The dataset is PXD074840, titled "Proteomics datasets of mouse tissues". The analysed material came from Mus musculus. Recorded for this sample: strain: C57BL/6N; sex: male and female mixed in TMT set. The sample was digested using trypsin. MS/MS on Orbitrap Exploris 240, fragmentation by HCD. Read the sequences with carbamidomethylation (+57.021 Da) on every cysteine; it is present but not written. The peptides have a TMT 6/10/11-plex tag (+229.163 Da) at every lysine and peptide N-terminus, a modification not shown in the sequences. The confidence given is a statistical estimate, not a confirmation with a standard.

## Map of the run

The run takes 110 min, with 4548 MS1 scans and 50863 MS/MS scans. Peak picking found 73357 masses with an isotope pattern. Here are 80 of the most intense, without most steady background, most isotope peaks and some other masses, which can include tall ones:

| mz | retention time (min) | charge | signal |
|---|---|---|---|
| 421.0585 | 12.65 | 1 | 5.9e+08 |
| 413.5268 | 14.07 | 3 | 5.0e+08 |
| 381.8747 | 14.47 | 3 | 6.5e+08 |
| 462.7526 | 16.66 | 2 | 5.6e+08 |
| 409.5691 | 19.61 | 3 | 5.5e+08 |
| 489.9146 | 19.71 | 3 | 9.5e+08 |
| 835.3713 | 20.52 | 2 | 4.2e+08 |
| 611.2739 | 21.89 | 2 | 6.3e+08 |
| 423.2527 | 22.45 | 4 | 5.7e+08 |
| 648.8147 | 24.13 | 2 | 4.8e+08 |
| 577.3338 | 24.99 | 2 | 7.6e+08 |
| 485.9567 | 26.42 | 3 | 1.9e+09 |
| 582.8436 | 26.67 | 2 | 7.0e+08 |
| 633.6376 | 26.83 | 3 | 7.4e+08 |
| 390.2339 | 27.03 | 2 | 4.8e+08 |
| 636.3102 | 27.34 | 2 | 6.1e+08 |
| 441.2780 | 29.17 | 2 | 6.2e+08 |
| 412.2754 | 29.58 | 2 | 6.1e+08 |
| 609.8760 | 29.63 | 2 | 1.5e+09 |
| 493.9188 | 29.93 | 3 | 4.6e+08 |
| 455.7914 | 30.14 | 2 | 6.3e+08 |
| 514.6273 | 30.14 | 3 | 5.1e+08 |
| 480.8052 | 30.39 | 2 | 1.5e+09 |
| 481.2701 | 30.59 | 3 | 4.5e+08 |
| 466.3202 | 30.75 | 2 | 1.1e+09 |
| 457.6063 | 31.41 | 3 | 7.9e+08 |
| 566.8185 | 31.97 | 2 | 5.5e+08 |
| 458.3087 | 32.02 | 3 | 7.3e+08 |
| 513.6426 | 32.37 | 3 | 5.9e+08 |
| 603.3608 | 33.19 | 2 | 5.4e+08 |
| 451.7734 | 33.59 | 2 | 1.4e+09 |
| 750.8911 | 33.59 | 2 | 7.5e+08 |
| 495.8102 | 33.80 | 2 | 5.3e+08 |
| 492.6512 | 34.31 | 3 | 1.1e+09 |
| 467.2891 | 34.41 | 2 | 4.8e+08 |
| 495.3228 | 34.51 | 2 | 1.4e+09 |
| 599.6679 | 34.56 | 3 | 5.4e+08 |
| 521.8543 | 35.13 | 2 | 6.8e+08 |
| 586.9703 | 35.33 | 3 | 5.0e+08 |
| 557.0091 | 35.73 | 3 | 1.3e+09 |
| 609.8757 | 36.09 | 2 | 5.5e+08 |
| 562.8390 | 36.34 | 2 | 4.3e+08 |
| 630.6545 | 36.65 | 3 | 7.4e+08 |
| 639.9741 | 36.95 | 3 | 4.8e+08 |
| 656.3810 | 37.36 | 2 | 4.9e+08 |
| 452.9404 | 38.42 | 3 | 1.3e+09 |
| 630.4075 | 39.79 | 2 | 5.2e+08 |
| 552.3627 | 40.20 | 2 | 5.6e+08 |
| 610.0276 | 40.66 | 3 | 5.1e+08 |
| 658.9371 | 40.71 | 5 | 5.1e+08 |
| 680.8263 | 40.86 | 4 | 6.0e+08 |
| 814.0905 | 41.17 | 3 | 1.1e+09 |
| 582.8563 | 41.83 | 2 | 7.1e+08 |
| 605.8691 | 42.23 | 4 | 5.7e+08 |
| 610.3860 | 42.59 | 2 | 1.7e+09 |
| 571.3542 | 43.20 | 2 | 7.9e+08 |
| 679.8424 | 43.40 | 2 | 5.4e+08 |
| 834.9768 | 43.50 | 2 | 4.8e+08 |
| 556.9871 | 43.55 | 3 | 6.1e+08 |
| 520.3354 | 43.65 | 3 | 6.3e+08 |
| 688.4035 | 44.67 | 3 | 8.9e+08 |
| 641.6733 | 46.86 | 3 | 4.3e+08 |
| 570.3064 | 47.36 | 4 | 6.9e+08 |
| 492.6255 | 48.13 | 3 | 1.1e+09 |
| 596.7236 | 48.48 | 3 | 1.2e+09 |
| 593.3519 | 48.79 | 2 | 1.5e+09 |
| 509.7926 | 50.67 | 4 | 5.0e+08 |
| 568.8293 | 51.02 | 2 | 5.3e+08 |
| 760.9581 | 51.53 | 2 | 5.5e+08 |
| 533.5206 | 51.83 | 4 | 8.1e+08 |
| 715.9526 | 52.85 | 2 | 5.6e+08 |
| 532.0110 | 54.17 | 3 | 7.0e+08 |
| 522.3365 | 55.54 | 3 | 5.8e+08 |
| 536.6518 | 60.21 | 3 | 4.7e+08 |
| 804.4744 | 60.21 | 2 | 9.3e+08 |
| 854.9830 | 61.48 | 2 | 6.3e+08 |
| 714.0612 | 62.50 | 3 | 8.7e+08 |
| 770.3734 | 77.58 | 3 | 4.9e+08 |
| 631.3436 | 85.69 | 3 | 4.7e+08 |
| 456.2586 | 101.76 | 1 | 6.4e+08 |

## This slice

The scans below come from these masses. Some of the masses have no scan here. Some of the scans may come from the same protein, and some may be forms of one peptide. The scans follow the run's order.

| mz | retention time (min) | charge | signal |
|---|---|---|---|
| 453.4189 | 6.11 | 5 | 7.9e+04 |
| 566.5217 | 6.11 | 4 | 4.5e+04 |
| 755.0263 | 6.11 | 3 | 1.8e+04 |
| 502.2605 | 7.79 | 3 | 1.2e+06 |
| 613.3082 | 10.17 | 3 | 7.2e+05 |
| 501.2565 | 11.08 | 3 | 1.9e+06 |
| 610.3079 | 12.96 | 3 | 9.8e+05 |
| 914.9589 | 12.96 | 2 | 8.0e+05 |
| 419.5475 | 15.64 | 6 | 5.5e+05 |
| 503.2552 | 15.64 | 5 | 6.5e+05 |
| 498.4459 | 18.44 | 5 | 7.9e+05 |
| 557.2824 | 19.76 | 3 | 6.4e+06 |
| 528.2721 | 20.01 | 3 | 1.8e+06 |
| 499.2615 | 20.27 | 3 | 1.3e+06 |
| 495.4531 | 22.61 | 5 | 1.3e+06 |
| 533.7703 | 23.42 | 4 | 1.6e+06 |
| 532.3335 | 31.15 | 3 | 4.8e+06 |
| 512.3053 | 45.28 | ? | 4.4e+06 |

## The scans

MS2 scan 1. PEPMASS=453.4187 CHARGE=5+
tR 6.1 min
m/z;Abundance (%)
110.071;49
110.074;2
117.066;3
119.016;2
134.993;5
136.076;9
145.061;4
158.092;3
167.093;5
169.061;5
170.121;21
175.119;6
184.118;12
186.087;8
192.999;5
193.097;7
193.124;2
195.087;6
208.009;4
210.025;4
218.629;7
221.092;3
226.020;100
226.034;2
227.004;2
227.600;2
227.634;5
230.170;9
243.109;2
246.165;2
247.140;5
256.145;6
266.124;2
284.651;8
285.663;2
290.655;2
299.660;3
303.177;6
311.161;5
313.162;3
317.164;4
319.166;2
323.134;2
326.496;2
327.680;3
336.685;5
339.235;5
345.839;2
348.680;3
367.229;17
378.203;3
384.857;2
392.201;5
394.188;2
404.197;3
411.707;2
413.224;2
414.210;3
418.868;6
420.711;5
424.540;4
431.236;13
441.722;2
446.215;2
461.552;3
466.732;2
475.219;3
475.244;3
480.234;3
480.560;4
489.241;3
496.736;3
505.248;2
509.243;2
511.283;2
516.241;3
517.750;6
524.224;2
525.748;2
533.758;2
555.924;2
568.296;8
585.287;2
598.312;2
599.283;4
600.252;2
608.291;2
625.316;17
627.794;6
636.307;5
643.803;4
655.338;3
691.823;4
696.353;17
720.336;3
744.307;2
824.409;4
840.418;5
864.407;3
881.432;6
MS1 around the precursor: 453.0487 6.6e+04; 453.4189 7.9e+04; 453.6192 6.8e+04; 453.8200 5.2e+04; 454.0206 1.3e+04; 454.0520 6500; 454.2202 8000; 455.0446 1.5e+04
Best hit: HSGSGQGHGYGQGQAGHQQR
Certainty: 99%
Ions assigned: 110.07 (H immonium); 117.07 (int SG-CO); 136.08 (Y immonium); 145.06 (int SG); 158.09 (y1-NH3); 167.09 (int GH-CO); 175.12 (y1); 184.12 (b1(2+)); 186.09 (int GQ); 193.10 (int GY-CO); 195.09 (int GH); 218.63 (b2-H2O(2+)); 221.09 (int GY); 227.63 (b2(2+)); 230.17 (tag ion); 243.11 (int GQG); 247.14 (b3-H2O(2+)); 256.15 (b3(2+)); 266.12 (int HQ); 284.65 (y4(2+)); 290.66 (b4-H2O(2+)); 299.66 (b4(2+)); 303.18 (y2); 313.16 (y5(2+)); 319.17 (b5-H2O(2+)); 326.50 (b8(3+)); 339.24 (a1); 348.68 (y6(2+)); 367.23 (b1); 392.20 (b6(2+)); 404.20 (y7-NH3(2+)); 411.71 (b7-H2O(2+)); 413.22 (y3-H2O); 414.21 (y3-NH3); 418.87 (b11(3+)); 420.71 (b7(2+)); 431.24 (y3); 461.55 (b12(3+)); 475.22 (y13(3+)); 480.23 (b8-H2O(2+)); 480.56 (b13(3+)); 489.24 (b8(2+)); 496.74 (y9-NH3(2+)); 505.25 (y9(2+)); 509.24 (b9-NH3(2+)); 511.28 (b3); 517.75 (b9(2+)); 533.76 (y10(2+)); 555.92 (y16(3+)); 568.30 (y4); 598.31 (b4); 599.28 (b10(2+)); 608.29 (y5-NH3); 625.32 (y5); 627.79 (b11(2+)); 643.80 (y12(2+)); 655.34 (b5); 691.82 (b12(2+)); 696.35 (y6); 720.34 (b13(2+)); 824.41 (y7); 840.42 (b7); 864.41 (y8-NH3); 881.43 (y8)

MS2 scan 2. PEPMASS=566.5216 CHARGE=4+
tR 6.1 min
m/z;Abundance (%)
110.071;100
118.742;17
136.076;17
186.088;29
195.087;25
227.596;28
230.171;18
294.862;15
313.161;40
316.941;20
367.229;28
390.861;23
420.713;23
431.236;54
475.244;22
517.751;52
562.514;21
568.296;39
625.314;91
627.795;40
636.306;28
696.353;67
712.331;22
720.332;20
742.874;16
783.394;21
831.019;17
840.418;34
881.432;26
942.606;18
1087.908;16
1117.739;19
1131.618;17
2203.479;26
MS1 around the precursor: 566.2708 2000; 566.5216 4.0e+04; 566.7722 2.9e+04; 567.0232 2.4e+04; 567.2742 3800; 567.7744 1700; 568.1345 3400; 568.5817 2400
Same neutral mass as scan 1, in a different charge state and at about the same time. The peaks in common include scan 1's b11(2+), b13(2+), y3, y4, y5, y5(2+), y6 and y8.
Best hit: HSGSGQGHGYGQGQAGHQQR
Certainty: 99%
Ions assigned: 110.07 (H immonium); 136.08 (Y immonium); 186.09 (int GQ); 195.09 (int GH); 230.17 (tag ion); 313.16 (y5(2+)); 367.23 (b1); 420.71 (b7(2+)); 431.24 (y3); 517.75 (b9(2+)); 568.30 (y4); 625.31 (y5); 627.80 (b11(2+)); 696.35 (y6); 712.33 (y13(2+)); 720.33 (b13(2+)); 783.39 (b6); 840.42 (b7); 881.43 (y8)

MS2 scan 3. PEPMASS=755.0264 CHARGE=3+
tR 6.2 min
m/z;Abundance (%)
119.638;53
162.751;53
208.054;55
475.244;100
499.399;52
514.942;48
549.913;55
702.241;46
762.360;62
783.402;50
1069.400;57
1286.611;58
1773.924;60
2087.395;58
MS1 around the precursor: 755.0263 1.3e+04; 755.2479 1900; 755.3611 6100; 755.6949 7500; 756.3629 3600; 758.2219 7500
Best hit: HSGSGQGHGYGQGQAGHQQR
Certainty: 60%
Ions assigned: 783.40 (b6); 1286.61 (y12)

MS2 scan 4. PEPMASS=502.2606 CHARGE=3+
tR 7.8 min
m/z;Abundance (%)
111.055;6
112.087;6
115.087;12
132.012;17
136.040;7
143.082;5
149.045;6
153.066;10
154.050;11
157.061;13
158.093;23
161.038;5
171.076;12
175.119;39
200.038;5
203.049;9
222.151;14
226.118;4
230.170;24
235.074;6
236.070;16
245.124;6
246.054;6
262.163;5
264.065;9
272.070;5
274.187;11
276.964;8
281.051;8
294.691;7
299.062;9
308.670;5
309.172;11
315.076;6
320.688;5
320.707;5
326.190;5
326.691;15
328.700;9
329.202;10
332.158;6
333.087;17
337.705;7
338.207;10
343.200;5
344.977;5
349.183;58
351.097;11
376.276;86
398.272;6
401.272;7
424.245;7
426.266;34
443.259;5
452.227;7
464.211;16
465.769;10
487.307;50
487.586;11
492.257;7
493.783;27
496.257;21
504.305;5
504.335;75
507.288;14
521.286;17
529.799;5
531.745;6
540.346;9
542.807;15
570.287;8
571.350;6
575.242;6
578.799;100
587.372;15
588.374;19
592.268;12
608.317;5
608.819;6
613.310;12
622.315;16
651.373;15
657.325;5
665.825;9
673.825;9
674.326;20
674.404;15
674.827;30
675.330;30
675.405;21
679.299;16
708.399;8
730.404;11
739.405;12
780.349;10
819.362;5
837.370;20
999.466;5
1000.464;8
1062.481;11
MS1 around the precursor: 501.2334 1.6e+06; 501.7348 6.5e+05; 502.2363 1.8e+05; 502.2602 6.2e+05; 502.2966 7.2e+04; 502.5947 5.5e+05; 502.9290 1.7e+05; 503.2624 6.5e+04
Best hit: GRPQGTSQDSSR
Certainty: 99%
Ions assigned: 112.09 (R-NH3 immonium); 158.09 (y1-NH3); 175.12 (y1); 222.15 (b2(2+)); 230.17 (tag ion); 245.12 (y2-NH3); 262.16 (b3-NH3(2+)); 326.19 (b4-NH3(2+)); 332.16 (y3-NH3); 349.18 (y3); 426.27 (b2-NH3); 464.21 (y4); 496.26 (parent-H2O(3+)); 521.29 (b8(2+)); 531.75 (y10(2+)); 540.35 (b3); 570.29 (b9-NH3(2+)); 575.24 (y5-NH3); 578.80 (b9(2+)); 592.27 (y5); 613.31 (b10-H2O(2+)); 622.32 (b10(2+)); 651.37 (b4-NH3); 665.83 (b11(2+)); 679.30 (y6); 708.40 (b5-NH3); 780.35 (y7); 819.36 (y8-H2O); 837.37 (y8); 1062.48 (y10)

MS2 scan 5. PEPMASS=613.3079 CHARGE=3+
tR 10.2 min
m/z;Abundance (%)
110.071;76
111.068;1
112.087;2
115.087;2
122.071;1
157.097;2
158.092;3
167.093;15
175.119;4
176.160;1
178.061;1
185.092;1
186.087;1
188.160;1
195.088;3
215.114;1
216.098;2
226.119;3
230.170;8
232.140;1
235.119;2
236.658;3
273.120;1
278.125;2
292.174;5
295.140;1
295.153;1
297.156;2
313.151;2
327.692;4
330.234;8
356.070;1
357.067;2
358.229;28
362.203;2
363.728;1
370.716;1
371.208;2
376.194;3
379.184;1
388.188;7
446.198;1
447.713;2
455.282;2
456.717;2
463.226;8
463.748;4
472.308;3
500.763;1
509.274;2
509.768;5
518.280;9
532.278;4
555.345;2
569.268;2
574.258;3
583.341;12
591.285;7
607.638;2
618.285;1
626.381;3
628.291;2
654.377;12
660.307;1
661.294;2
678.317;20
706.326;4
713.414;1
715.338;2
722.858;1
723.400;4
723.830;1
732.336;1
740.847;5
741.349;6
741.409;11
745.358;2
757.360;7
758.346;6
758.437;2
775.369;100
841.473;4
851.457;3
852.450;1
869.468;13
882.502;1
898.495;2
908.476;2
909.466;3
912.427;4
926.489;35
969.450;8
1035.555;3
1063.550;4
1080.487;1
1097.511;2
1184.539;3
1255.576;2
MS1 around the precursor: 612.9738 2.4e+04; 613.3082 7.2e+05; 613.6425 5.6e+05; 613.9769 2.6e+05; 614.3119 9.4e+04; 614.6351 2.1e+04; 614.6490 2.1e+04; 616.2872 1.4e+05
Best hit: QPQASQGHPSQSGSGR
Certainty: 99%
Ions assigned: 110.07 (H immonium); 112.09 (R-NH3 immonium); 157.10 (int PS-CO); 158.09 (y1-NH3); 167.09 (int GH-CO); 175.12 (y1); 185.09 (int PS); 186.09 (int QG); 195.09 (int GH); 215.11 (y2-NH3); 216.10 (int SQ); 226.12 (int PQ); 230.17 (tag ion); 232.14 (y2); 235.12 (int HP); 273.12 (int SQG); 295.14 (int PSQ-H2O); 297.16 (int PQA); 313.15 (int PSQ); 330.23 (a1); 358.23 (b1); 376.19 (y4); 379.18 (y8-H2O(2+)); 388.19 (y8(2+)); 446.20 (y5-NH3); 447.71 (y9-H2O(2+)); 455.28 (b2); 456.72 (y9(2+)); 463.23 (y5); 532.28 (b8(2+)); 555.35 (a3); 569.27 (int PQASQG); 574.26 (y6-NH3); 583.34 (b3); 591.29 (y6); 607.64 (parent-NH3(3+)); 626.38 (a4); 628.29 (y13(2+)); 654.38 (b4); 660.31 (y7-H2O); 661.29 (y7-NH3); 678.32 (y7); 713.41 (a5); 722.86 (b12-H2O(2+)); 723.40 (b5-H2O); 732.34 (y15-NH3(2+)); 740.85 (y15(2+)); 741.35 (y15(2+) 13C); 741.41 (b5); 757.36 (y8-H2O); 758.35 (y8-NH3); 775.37 (y8); 841.47 (a6); 851.46 (b6-H2O); 869.47 (b6); 898.50 (a7); 908.48 (b7-H2O); 909.47 (b7-NH3); 912.43 (y9); 926.49 (b7); 969.45 (y10); 1035.56 (a8); 1063.55 (b8); 1080.49 (y11-NH3); 1097.51 (y11); 1184.54 (y12); 1255.58 (y13)

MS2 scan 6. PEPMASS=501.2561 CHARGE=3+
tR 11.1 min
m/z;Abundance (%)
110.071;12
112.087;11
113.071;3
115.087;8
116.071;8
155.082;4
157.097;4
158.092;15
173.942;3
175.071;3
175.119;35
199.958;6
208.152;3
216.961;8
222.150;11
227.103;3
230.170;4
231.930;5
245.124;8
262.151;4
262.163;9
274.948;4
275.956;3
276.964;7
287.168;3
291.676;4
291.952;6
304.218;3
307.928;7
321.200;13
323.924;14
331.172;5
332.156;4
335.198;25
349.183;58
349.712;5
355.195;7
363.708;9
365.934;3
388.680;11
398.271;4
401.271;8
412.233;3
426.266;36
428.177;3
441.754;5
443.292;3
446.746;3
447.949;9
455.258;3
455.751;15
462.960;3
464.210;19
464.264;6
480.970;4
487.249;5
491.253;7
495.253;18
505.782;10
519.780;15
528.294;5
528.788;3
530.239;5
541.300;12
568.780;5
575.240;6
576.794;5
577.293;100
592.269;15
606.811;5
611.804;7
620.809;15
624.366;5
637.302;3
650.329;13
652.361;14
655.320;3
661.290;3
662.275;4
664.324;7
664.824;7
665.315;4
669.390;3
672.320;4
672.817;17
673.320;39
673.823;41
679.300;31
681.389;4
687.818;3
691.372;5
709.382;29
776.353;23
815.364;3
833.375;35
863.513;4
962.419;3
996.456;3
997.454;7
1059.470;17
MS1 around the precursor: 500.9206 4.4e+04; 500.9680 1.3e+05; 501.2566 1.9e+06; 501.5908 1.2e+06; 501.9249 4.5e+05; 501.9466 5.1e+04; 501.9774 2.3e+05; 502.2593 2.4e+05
Best hit: GRPEGPSQDSSR
Certainty: 99%
Ions assigned: 112.09 (R-NH3 immonium); 155.08 (int GP); 158.09 (y1-NH3); 175.07 (int SS); 175.12 (y1); 222.15 (b2(2+)); 227.10 (int PE); 230.17 (tag ion); 245.12 (y2-NH3); 262.15 (y2); 262.16 (b3-NH3(2+)); 331.17 (y3-H2O); 332.16 (y3-NH3); 335.20 (b4(2+)); 349.18 (y3); 355.20 (b5-NH3(2+)); 363.71 (b5(2+)); 388.68 (y7(2+)); 412.23 (b6(2+)); 426.27 (b2-NH3); 428.18 (int PSQD); 443.29 (b2); 446.75 (b7-H2O(2+)); 455.75 (b7(2+)); 464.21 (y4); 495.25 (parent-H2O(3+)); 519.78 (b8(2+)); 530.24 (y10(2+)); 568.78 (b9-NH3(2+)); 575.24 (y5-NH3); 577.29 (b9(2+)); 592.27 (y5); 611.80 (b10-H2O(2+)); 620.81 (b10(2+)); 652.36 (b4-NH3); 655.32 (b11-H2O(2+)); 661.29 (y6-H2O); 662.28 (y6-NH3); 664.32 (b11(2+)); 664.82 (b11(2+) 13C); 669.39 (b4); 679.30 (y6); 709.38 (b5-NH3); 776.35 (y7); 815.36 (y8-H2O); 833.38 (y8); 962.42 (y9); 1059.47 (y10)

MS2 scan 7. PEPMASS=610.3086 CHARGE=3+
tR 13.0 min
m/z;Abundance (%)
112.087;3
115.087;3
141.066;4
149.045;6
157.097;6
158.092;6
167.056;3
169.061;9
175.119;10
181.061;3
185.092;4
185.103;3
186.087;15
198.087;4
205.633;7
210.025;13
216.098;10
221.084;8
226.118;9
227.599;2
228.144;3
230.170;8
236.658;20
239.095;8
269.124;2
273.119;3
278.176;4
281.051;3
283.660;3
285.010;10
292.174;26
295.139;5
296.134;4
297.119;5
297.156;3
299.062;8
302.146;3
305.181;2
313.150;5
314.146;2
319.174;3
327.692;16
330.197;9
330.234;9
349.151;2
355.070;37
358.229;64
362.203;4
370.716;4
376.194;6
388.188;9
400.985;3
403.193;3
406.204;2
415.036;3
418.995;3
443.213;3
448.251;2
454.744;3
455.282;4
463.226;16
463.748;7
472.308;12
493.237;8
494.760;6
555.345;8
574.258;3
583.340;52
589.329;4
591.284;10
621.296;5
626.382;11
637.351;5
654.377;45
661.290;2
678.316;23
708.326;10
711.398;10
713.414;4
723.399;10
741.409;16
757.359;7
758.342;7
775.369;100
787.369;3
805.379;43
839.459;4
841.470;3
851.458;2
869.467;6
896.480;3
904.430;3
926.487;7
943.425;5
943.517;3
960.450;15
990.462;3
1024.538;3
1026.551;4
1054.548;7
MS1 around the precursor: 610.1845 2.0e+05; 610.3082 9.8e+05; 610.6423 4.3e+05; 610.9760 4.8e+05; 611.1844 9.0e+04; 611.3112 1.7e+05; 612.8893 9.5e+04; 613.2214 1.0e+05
Best hit: QPQASQGQPSQSGSGR
Certainty: 99%
Ions assigned: 112.09 (R-NH3 immonium); 157.10 (int PS-CO); 158.09 (y1-NH3); 175.12 (y1); 185.09 (int PS); 186.09 (int QG); 198.09 (int SQ-H2O); 216.10 (int SQ); 226.12 (int PQ); 230.17 (tag ion); 273.12 (int SQG); 295.14 (int QPS-H2O); 297.16 (int PQA); 302.15 (y3-NH3); 313.15 (int QPS); 314.15 (int QGQ); 319.17 (y3); 330.23 (a1); 358.23 (b1); 376.19 (y4); 388.19 (y8(2+)); 443.21 (y9-H2O(2+)); 455.28 (b2); 463.23 (y5); 555.35 (a3); 574.26 (y6-NH3); 583.34 (b3); 591.28 (y6); 626.38 (a4); 637.35 (b4-NH3); 654.38 (b4); 661.29 (y7-NH3); 678.32 (y7); 713.41 (a5); 723.40 (b5-H2O); 741.41 (b5); 757.36 (y8-H2O); 758.34 (y8-NH3); 775.37 (y8); 841.47 (a6); 851.46 (b6-H2O); 869.47 (b6); 926.49 (b7); 943.43 (y10-NH3); 960.45 (y10); 1026.55 (a8); 1054.55 (b8)

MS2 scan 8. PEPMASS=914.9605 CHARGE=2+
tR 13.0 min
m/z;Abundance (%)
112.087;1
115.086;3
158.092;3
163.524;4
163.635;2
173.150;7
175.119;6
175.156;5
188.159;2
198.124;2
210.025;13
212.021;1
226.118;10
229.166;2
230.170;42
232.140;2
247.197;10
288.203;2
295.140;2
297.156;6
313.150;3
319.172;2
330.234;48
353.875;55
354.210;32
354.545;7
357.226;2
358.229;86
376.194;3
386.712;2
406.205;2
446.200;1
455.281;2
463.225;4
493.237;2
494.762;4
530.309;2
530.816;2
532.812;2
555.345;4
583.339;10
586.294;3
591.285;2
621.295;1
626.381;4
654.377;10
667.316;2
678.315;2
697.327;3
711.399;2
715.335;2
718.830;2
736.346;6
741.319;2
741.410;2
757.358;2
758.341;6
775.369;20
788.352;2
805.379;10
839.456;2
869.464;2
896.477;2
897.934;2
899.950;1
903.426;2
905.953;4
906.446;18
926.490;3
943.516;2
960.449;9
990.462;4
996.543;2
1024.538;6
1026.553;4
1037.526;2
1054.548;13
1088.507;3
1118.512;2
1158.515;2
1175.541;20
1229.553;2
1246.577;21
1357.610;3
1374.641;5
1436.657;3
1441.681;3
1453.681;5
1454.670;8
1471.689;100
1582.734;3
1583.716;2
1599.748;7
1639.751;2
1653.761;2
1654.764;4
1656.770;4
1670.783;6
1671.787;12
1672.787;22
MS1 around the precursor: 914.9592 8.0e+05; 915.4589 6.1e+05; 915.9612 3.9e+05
Same neutral mass as scan 7, at another charge and at about the same time. The peaks in common include scan 7's y1, y3, y4, y5, y6, y7, y8 and y10.
Best hit: QPQASQGQPSQSGSGR
Certainty: 99%
Ions assigned: 112.09 (R-NH3 immonium); 158.09 (y1-NH3); 175.12 (y1); 198.12 (int PQ-CO); 226.12 (int PQ); 230.17 (tag ion); 232.14 (y2); 295.14 (int QPS-H2O); 297.16 (int PQA); 313.15 (int QPS); 319.17 (y3); 330.23 (a1); 358.23 (b1); 376.19 (y4); 446.20 (y5-NH3); 455.28 (b2); 463.23 (y5); 555.35 (a3); 583.34 (b3); 591.29 (y6); 626.38 (a4); 654.38 (b4); 678.32 (y7); 736.35 (y15(2+)); 741.41 (b5); 757.36 (y8-H2O); 758.34 (y8-NH3); 775.37 (y8); 869.46 (b6); 903.43 (y9); 905.95 (parent-H2O(2+)); 906.45 (parent-NH3(2+)); 926.49 (b7); 960.45 (y10); 1026.55 (a8); 1037.53 (b8-NH3); 1054.55 (b8); 1088.51 (y11); 1158.52 (y12-NH3); 1175.54 (y12); 1229.55 (y13-NH3); 1246.58 (y13); 1357.61 (y14-NH3); 1374.64 (y14); 1453.68 (y15-H2O); 1454.67 (y15-NH3); 1471.69 (y15)

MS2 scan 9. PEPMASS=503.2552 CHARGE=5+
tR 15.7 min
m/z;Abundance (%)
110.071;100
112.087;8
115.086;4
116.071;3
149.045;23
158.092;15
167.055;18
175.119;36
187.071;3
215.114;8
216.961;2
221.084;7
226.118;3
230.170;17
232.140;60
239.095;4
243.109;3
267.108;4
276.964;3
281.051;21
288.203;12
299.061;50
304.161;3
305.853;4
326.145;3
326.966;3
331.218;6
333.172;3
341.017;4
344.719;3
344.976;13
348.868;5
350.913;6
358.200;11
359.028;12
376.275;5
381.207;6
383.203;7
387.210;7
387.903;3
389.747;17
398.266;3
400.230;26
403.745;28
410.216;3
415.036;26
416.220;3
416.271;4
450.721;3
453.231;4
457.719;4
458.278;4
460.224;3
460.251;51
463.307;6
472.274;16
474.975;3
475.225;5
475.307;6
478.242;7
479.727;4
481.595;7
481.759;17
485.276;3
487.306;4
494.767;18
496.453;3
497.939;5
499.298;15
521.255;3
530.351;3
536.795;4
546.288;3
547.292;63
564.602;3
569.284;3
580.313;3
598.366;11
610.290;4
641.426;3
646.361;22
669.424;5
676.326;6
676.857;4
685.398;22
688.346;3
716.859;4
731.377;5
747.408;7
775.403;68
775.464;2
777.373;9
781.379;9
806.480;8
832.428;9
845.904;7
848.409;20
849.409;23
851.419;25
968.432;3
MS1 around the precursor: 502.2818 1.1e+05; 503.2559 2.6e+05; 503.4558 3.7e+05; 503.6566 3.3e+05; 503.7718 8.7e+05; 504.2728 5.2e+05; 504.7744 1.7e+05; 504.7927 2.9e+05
Best hit: RSPVHHESSEGEEHSVVPQR
Certainty: 99%
Ions assigned: 110.07 (H immonium); 112.09 (R-NH3 immonium); 158.09 (y1-NH3); 175.12 (y1); 230.17 (tag ion); 358.20 (b7(3+)); 383.20 (y3-NH3); 387.21 (b8(3+)); 400.23 (y3); 403.75 (b5(2+)); 416.22 (b9(3+)); 472.27 (b6(2+)); 478.24 (b11(3+)); 499.30 (y4); 521.26 (b12(3+)); 536.80 (b7(2+)); 569.28 (y10(2+)); 580.31 (b8(2+)); 598.37 (y5); 641.43 (a4); 669.42 (b4); 685.40 (y6); 688.35 (b10(2+)); 716.86 (b11(2+)); 781.38 (b12(2+)); 806.48 (b5); 845.90 (b13(2+))

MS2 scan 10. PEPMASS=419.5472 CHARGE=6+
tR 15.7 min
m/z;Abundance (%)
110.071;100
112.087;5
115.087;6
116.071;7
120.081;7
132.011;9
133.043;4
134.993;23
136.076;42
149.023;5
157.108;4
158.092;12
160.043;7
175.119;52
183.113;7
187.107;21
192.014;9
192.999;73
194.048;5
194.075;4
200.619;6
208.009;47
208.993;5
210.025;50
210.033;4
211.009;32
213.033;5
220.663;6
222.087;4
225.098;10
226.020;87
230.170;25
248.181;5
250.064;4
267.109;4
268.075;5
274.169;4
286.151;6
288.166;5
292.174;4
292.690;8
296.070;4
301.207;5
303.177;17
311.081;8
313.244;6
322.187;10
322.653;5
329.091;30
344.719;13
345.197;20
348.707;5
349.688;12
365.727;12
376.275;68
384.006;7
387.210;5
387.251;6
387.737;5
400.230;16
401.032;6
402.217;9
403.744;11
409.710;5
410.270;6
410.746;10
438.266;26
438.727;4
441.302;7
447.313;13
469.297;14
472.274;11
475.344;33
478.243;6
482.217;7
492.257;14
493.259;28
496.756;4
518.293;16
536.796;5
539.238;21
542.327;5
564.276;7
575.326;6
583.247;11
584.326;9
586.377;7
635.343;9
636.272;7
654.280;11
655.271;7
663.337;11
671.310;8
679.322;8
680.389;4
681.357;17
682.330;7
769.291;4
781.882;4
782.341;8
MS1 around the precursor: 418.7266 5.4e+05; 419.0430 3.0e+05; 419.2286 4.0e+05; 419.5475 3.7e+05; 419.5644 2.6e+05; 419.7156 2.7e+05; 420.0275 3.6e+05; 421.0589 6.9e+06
Same neutral mass as scan 9, at another charge and at about the same time. The peaks in common include scan 9's b5(2+), b6(2+), b7(2+), b8(3+), b11(3+), y1 and y3.
Best hit: RSPVHHESSEGEEHSVVPQR
Certainty: 90%
Ions assigned: 110.07 (H immonium); 112.09 (R-NH3 immonium); 157.11 (y1-H2O); 158.09 (y1-NH3); 175.12 (y1); 200.62 (y3(2+)); 230.17 (tag ion); 286.15 (y2-NH3); 303.18 (y2); 387.21 (b8(3+)); 400.23 (y3); 403.74 (b5(2+)); 472.27 (b6(2+)); 478.24 (b11(3+)); 536.80 (b7(2+))

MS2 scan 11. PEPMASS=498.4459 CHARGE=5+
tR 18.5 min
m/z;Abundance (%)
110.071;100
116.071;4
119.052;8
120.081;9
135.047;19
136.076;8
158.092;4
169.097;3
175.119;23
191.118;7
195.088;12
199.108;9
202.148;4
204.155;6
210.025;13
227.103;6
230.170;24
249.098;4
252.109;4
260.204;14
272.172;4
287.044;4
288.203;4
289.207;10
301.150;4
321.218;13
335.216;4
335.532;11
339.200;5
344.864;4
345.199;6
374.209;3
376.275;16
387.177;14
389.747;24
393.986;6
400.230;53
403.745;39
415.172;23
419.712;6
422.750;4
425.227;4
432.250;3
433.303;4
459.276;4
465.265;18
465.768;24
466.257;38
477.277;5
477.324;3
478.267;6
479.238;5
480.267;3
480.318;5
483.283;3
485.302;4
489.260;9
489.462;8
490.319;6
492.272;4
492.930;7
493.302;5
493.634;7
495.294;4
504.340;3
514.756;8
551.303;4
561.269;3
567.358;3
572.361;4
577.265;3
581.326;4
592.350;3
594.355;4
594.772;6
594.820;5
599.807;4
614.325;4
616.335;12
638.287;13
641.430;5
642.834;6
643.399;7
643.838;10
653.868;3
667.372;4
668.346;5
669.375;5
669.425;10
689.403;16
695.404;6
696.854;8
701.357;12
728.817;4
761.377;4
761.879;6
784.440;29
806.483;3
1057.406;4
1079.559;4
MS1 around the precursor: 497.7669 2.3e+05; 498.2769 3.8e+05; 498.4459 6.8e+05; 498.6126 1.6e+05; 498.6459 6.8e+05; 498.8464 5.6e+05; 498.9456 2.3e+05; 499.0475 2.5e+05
Best hit: RSPVHPESSEGEEHSVDPQR
Certainty: 99%
Ions assigned: 110.07 (H immonium); 158.09 (y1-NH3); 175.12 (y1); 230.17 (tag ion); 335.22 (b4(2+)); 344.86 (b7(3+)); 400.23 (y3); 403.75 (b5(2+)); 419.71 (y7(2+)); 551.30 (b8-H2O(2+)); 577.27 (y10(2+)); 594.82 (b9-H2O(2+)); 614.33 (y5); 641.43 (a4); 668.35 (b10(2+)); 669.43 (b4); 696.85 (b11(2+)); 701.36 (y6); 728.82 (y13(2+)); 761.38 (b12(2+)); 761.88 (b12(2+) 13C); 806.48 (b5)

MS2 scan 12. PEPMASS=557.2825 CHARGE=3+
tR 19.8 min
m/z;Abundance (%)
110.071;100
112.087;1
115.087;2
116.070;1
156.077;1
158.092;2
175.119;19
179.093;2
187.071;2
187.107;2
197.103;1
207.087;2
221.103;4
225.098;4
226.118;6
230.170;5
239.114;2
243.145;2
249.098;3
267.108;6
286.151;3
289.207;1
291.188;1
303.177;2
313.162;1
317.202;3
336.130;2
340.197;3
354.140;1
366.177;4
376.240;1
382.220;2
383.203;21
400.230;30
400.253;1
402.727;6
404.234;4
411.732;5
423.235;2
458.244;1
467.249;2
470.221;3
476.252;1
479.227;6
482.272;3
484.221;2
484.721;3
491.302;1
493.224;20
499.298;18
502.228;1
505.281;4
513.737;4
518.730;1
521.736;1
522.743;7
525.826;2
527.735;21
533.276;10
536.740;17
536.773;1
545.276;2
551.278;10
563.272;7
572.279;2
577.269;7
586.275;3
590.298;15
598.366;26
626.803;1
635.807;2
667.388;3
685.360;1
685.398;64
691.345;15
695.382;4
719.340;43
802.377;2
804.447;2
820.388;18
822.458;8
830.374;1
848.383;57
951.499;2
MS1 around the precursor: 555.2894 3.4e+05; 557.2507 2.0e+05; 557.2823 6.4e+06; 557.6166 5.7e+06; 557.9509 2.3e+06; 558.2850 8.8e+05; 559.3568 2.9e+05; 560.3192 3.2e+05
Against scan 10, the neutral mass is about 842.41 Da lighter. The peaks in common include scan 10's y1, y2 and y3.
Best hit: SSEGEEHSVVPQR
Certainty: 99%
Ions assigned: 110.07 (H immonium); 112.09 (R-NH3 immonium); 158.09 (y1-NH3); 175.12 (y1); 187.07 (int EG); 187.11 (int SV); 197.10 (int HS-CO); 207.09 (int HS-H2O); 225.10 (int HS); 226.12 (int PQ); 230.17 (tag ion); 239.11 (int EH-CO); 249.10 (int EH-H2O); 267.11 (int EH); 286.15 (y2-NH3); 289.21 (a1); 303.18 (y2); 317.20 (b1); 336.13 (int EHS-H2O); 354.14 (int EHS); 376.24 (a2); 382.22 (y3-H2O); 383.20 (y3-NH3); 400.23 (y3); 402.73 (y7-H2O(2+)); 404.23 (b2); 411.73 (y7(2+)); 423.24 (int HSVV); 467.25 (y8-H2O(2+)); 476.25 (y8(2+)); 482.27 (y4-NH3); 484.22 (b7-H2O(2+)); 484.72 (b7-H2O(2+) 13C); 493.22 (b7(2+)); 499.30 (y4); 505.28 (a3); 527.74 (b8-H2O(2+)); 533.28 (b3); 536.74 (b8(2+)); 551.28 (parent-H2O(3+)); 577.27 (b9-H2O(2+)); 586.28 (b9(2+)); 590.30 (b4); 598.37 (y5); 626.80 (b10-H2O(2+)); 635.81 (b10(2+)); 667.39 (y6-H2O); 685.40 (y6); 691.35 (a5); 719.34 (b5); 804.45 (y7-H2O); 820.39 (a6); 822.46 (y7); 830.37 (b6-H2O); 848.38 (b6); 951.50 (y8)

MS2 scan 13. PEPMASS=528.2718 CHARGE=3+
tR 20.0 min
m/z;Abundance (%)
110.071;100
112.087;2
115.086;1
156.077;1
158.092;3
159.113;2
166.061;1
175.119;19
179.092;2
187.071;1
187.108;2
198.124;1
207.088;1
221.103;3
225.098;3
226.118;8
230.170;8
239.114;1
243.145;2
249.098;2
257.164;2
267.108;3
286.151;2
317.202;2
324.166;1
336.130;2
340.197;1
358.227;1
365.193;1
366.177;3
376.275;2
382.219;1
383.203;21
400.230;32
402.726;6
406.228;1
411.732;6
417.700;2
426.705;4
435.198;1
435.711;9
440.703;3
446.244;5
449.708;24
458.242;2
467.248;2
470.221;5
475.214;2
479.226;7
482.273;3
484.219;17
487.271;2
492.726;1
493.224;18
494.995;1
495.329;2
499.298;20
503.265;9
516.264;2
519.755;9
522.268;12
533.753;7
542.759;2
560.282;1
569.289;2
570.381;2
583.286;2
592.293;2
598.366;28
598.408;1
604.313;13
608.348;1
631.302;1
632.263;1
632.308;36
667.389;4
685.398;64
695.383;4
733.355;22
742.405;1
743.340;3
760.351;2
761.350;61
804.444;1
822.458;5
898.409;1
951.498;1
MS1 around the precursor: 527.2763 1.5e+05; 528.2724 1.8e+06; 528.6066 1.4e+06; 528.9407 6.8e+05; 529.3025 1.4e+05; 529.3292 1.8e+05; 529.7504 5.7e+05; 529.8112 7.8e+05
Compared with scan 12, the neutral mass is about 87.03 Da lighter. Recurring here: that scan's y1, y3, y4, y5, y6, y7, y7(2+) and y8. Shifted by that mass, divided by the ion's charge: that scan's b3 to 446.24 (b2 here), b4 to 503.27 (b3 here), b5 to 632.31 (b4 here), b6 to 761.35 (b5 here), b7(2+) to 449.71 (b6(2+) here).
Best hit: SEGEEHSVVPQR
Certainty: 99%
Ions assigned: 110.07 (H immonium); 112.09 (R-NH3 immonium); 158.09 (y1-NH3); 159.11 (int SV-CO); 175.12 (y1); 187.07 (int EG); 187.11 (int SV); 198.12 (int PQ-CO); 207.09 (int HS-H2O); 225.10 (int HS); 226.12 (int PQ); 230.17 (tag ion); 239.11 (int EH-CO); 249.10 (int EH-H2O); 267.11 (int EH); 286.15 (y2-NH3); 317.20 (b1); 324.17 (int HSV); 382.22 (y3-H2O); 383.20 (y3-NH3); 400.23 (y3); 402.73 (y7-H2O(2+)); 411.73 (y7(2+)); 440.70 (b6-H2O(2+)); 446.24 (b2); 449.71 (b6(2+)); 467.25 (y8-H2O(2+)); 482.27 (y4-NH3); 484.22 (b7-H2O(2+)); 493.22 (b7(2+)); 499.30 (y4); 503.27 (b3); 522.27 (parent-H2O(3+)); 533.75 (b8-H2O(2+)); 542.76 (b8(2+)); 560.28 (y10-H2O(2+)); 569.29 (y10(2+)); 583.29 (b9-H2O(2+)); 592.29 (b9(2+)); 598.37 (y5); 604.31 (a4); 632.31 (b4); 667.39 (y6-H2O); 685.40 (y6); 733.36 (a5); 743.34 (b5-H2O); 761.35 (b5); 804.44 (y7-H2O); 822.46 (y7); 898.41 (b6); 951.50 (y8)

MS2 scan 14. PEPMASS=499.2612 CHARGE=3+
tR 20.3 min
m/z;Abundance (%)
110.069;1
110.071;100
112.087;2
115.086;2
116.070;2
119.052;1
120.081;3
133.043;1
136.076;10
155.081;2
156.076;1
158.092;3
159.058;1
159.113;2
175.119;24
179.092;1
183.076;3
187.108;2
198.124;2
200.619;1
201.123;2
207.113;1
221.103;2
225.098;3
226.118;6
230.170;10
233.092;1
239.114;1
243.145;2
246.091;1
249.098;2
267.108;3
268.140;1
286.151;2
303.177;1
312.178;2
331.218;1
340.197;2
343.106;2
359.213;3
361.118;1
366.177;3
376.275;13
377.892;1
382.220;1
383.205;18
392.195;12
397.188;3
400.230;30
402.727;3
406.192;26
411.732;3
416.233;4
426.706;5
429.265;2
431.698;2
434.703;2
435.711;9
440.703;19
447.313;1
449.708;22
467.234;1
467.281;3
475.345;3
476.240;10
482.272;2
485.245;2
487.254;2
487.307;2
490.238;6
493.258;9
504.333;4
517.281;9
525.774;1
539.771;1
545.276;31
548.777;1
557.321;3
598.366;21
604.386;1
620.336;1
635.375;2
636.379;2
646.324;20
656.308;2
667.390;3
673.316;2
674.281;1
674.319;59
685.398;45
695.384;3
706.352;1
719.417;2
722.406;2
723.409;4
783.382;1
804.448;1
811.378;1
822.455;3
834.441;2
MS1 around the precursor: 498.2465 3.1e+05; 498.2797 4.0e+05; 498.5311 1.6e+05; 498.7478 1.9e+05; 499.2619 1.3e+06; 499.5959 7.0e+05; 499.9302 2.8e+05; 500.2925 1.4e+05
Against scan 13, the neutral mass is about 87.03 Da lighter. Shared peaks include scan 13's y1, y3, y5, y6, y7 and y7(2+). Moved by the same mass: scan 13's b2 to 359.21 (b1 here), b3 to 416.23 (b2 here), b4 to 545.28 (b3 here), b5 to 674.32 (b4 here), b6 to 811.38 (b5 here).
Best hit: EGEEHSVVPQR
Certainty: 99%
Ions assigned: 110.07 (H immonium); 112.09 (R-NH3 immonium); 158.09 (y1-NH3); 159.11 (int SV-CO); 175.12 (y1); 187.11 (int SV); 198.12 (int PQ-CO); 200.62 (y3(2+)); 225.10 (int HS); 226.12 (int PQ); 230.17 (tag ion); 239.11 (int EH-CO); 249.10 (int EH-H2O); 267.11 (int EH); 286.15 (y2-NH3); 303.18 (y2); 331.22 (a1); 359.21 (b1); 382.22 (y3-H2O); 383.21 (y3-NH3); 397.19 (b5-H2O(2+)); 400.23 (y3); 402.73 (y7-H2O(2+)); 406.19 (b5(2+)); 411.73 (y7(2+)); 416.23 (b2); 440.70 (b6-H2O(2+)); 449.71 (b6(2+)); 482.27 (y4-NH3); 490.24 (b7-H2O(2+)); 493.26 (parent-H2O(3+)); 517.28 (a3); 539.77 (b8-H2O(2+)); 545.28 (b3); 548.78 (b8(2+)); 598.37 (y5); 646.32 (a4); 656.31 (b4-H2O); 667.39 (y6-H2O); 674.32 (b4); 685.40 (y6); 783.38 (a5); 804.45 (y7-H2O); 811.38 (b5); 822.46 (y7)

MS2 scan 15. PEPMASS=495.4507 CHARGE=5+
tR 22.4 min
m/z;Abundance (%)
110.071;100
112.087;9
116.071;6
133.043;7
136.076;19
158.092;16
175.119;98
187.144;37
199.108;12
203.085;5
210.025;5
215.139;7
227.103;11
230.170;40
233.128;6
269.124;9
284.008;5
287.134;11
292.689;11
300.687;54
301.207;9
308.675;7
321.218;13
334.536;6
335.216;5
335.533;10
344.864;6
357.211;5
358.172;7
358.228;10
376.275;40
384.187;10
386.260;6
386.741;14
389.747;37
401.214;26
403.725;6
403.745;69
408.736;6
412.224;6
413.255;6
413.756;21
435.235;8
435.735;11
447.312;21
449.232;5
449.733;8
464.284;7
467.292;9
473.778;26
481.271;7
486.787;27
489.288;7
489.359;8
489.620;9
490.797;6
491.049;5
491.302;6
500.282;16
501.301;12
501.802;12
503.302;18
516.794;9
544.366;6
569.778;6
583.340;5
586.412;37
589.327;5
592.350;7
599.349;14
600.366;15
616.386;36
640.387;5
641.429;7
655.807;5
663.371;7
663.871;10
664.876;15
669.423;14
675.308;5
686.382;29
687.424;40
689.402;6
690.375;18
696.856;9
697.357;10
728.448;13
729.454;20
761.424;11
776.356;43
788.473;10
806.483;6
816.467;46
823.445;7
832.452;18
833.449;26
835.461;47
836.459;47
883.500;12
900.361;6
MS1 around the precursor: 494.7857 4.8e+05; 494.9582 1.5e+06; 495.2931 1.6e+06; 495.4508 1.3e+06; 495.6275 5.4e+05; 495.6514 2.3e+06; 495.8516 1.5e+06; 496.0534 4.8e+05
Best hit: RSPVHPESSEGEEHSVVPER
Certainty: 99%
Ions assigned: 110.07 (H immonium); 112.09 (R-NH3 immonium); 158.09 (y1-NH3); 175.12 (y1); 230.17 (tag ion); 287.13 (y2-NH3); 335.22 (b4(2+)); 344.86 (b7(3+)); 384.19 (y3-NH3); 401.21 (y3); 403.75 (b5(2+)); 412.22 (y7(2+)); 500.28 (y4); 516.79 (b7(2+)); 569.78 (y10(2+)); 599.35 (y5); 641.43 (a4); 669.42 (b4); 686.38 (y6); 696.86 (b11(2+)); 697.36 (b11(2+) 13C); 788.47 (b5-H2O); 806.48 (b5); 823.45 (y7)
Probable co-eluting peptide: ATTLAER, charge 2, m/z 495.79; its peaks: 503.30 (b3); 589.33 (y5); 616.39 (b4); 687.42 (b5); 690.38 (y6); 816.47 (b6)

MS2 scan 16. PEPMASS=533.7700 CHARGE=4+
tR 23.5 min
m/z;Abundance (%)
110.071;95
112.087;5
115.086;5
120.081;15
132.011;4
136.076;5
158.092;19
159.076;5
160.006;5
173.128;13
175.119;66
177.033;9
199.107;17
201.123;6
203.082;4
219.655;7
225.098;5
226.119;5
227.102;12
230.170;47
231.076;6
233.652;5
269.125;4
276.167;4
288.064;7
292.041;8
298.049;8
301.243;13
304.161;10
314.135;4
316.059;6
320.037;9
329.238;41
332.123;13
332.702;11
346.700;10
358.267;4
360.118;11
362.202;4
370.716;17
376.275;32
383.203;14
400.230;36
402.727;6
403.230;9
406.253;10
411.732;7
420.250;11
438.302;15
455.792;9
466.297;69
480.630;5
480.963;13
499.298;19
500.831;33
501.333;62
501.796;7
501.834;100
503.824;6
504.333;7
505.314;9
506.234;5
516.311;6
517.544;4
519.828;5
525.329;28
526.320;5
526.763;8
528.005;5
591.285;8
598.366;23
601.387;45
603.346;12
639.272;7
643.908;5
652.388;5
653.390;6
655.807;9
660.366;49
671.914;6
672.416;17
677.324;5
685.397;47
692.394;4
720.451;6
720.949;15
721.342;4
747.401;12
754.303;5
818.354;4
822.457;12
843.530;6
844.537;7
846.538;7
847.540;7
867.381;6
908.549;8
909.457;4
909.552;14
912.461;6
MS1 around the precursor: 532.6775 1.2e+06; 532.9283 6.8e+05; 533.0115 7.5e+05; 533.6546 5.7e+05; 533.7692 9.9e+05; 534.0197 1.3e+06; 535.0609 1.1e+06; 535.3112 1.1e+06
Compared with scan 12, this peptide measures about 462.23 Da heavier. Shared peaks include that scan's y1, y3, y4, y5, y6, y7 and y7(2+).
Best hit: VHPESSEGEEHSVVPQR
Certainty: 99%
Ions assigned: 110.07 (H immonium); 112.09 (R-NH3 immonium); 158.09 (y1-NH3); 175.12 (y1); 230.17 (tag ion); 233.65 (b2(2+)); 301.24 (a1); 314.14 (int PES); 329.24 (b1); 346.70 (b4(2+)); 383.20 (y3-NH3); 400.23 (y3); 402.73 (y7-H2O(2+)); 411.73 (y7(2+)); 438.30 (a2); 466.30 (b2); 499.30 (y4); 526.76 (b8(2+)); 591.29 (b9(2+)); 598.37 (y5); 655.81 (b10(2+)); 677.32 (y12(2+)); 685.40 (y6); 692.39 (b4); 822.46 (y7)

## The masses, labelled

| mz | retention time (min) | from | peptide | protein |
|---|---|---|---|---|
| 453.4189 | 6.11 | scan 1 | HSGSGQGHGYGQGQAGHQQR | Flg2 |
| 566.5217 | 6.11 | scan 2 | HSGSGQGHGYGQGQAGHQQR | Flg2 |
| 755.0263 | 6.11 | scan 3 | HSGSGQGHGYGQGQAGHQQR (uncertain) | Flg2, if the peptide is right |
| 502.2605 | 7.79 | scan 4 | GRPQGTSQDSSR | Flg2 |
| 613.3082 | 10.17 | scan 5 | QPQASQGHPSQSGSGR | Flg2 |
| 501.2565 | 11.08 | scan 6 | GRPEGPSQDSSR | Flg2 |
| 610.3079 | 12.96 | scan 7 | QPQASQGQPSQSGSGR | Flg2 |
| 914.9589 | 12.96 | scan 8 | QPQASQGQPSQSGSGR | Flg2 |
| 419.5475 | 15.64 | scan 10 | RSPVHHESSEGEEHSVVPQR | Flg2 |
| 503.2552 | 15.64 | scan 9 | RSPVHHESSEGEEHSVVPQR | Flg2 |
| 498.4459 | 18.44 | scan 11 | RSPVHPESSEGEEHSVDPQR | Flg2 |
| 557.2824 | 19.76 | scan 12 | SSEGEEHSVVPQR | Flg2 |
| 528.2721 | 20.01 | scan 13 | SEGEEHSVVPQR | Flg2 |
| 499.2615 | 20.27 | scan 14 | EGEEHSVVPQR | Flg2 |
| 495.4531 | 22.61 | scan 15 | RSPVHPESSEGEEHSVVPER | Flg2 |
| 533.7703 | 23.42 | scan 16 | VHPESSEGEEHSVVPQR | Flg2 |
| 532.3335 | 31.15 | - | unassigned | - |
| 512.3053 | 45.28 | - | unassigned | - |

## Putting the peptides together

- Scans 1, 2, 4, 5, 6, 7, 8, 9, 10, 11, 12, 13, 14, 15 and 16: 12 peptides of Filaggrin family member 2 (Flg2, A0AAA9WWH7). These scans cover residues 1096-1112, 1308-1323, 1327-1346, 1764-1775, 1873-1892, 1930-1945, 3671-3710 and 4660-4671 of its 6708 residues. Scan 3 may belong here too.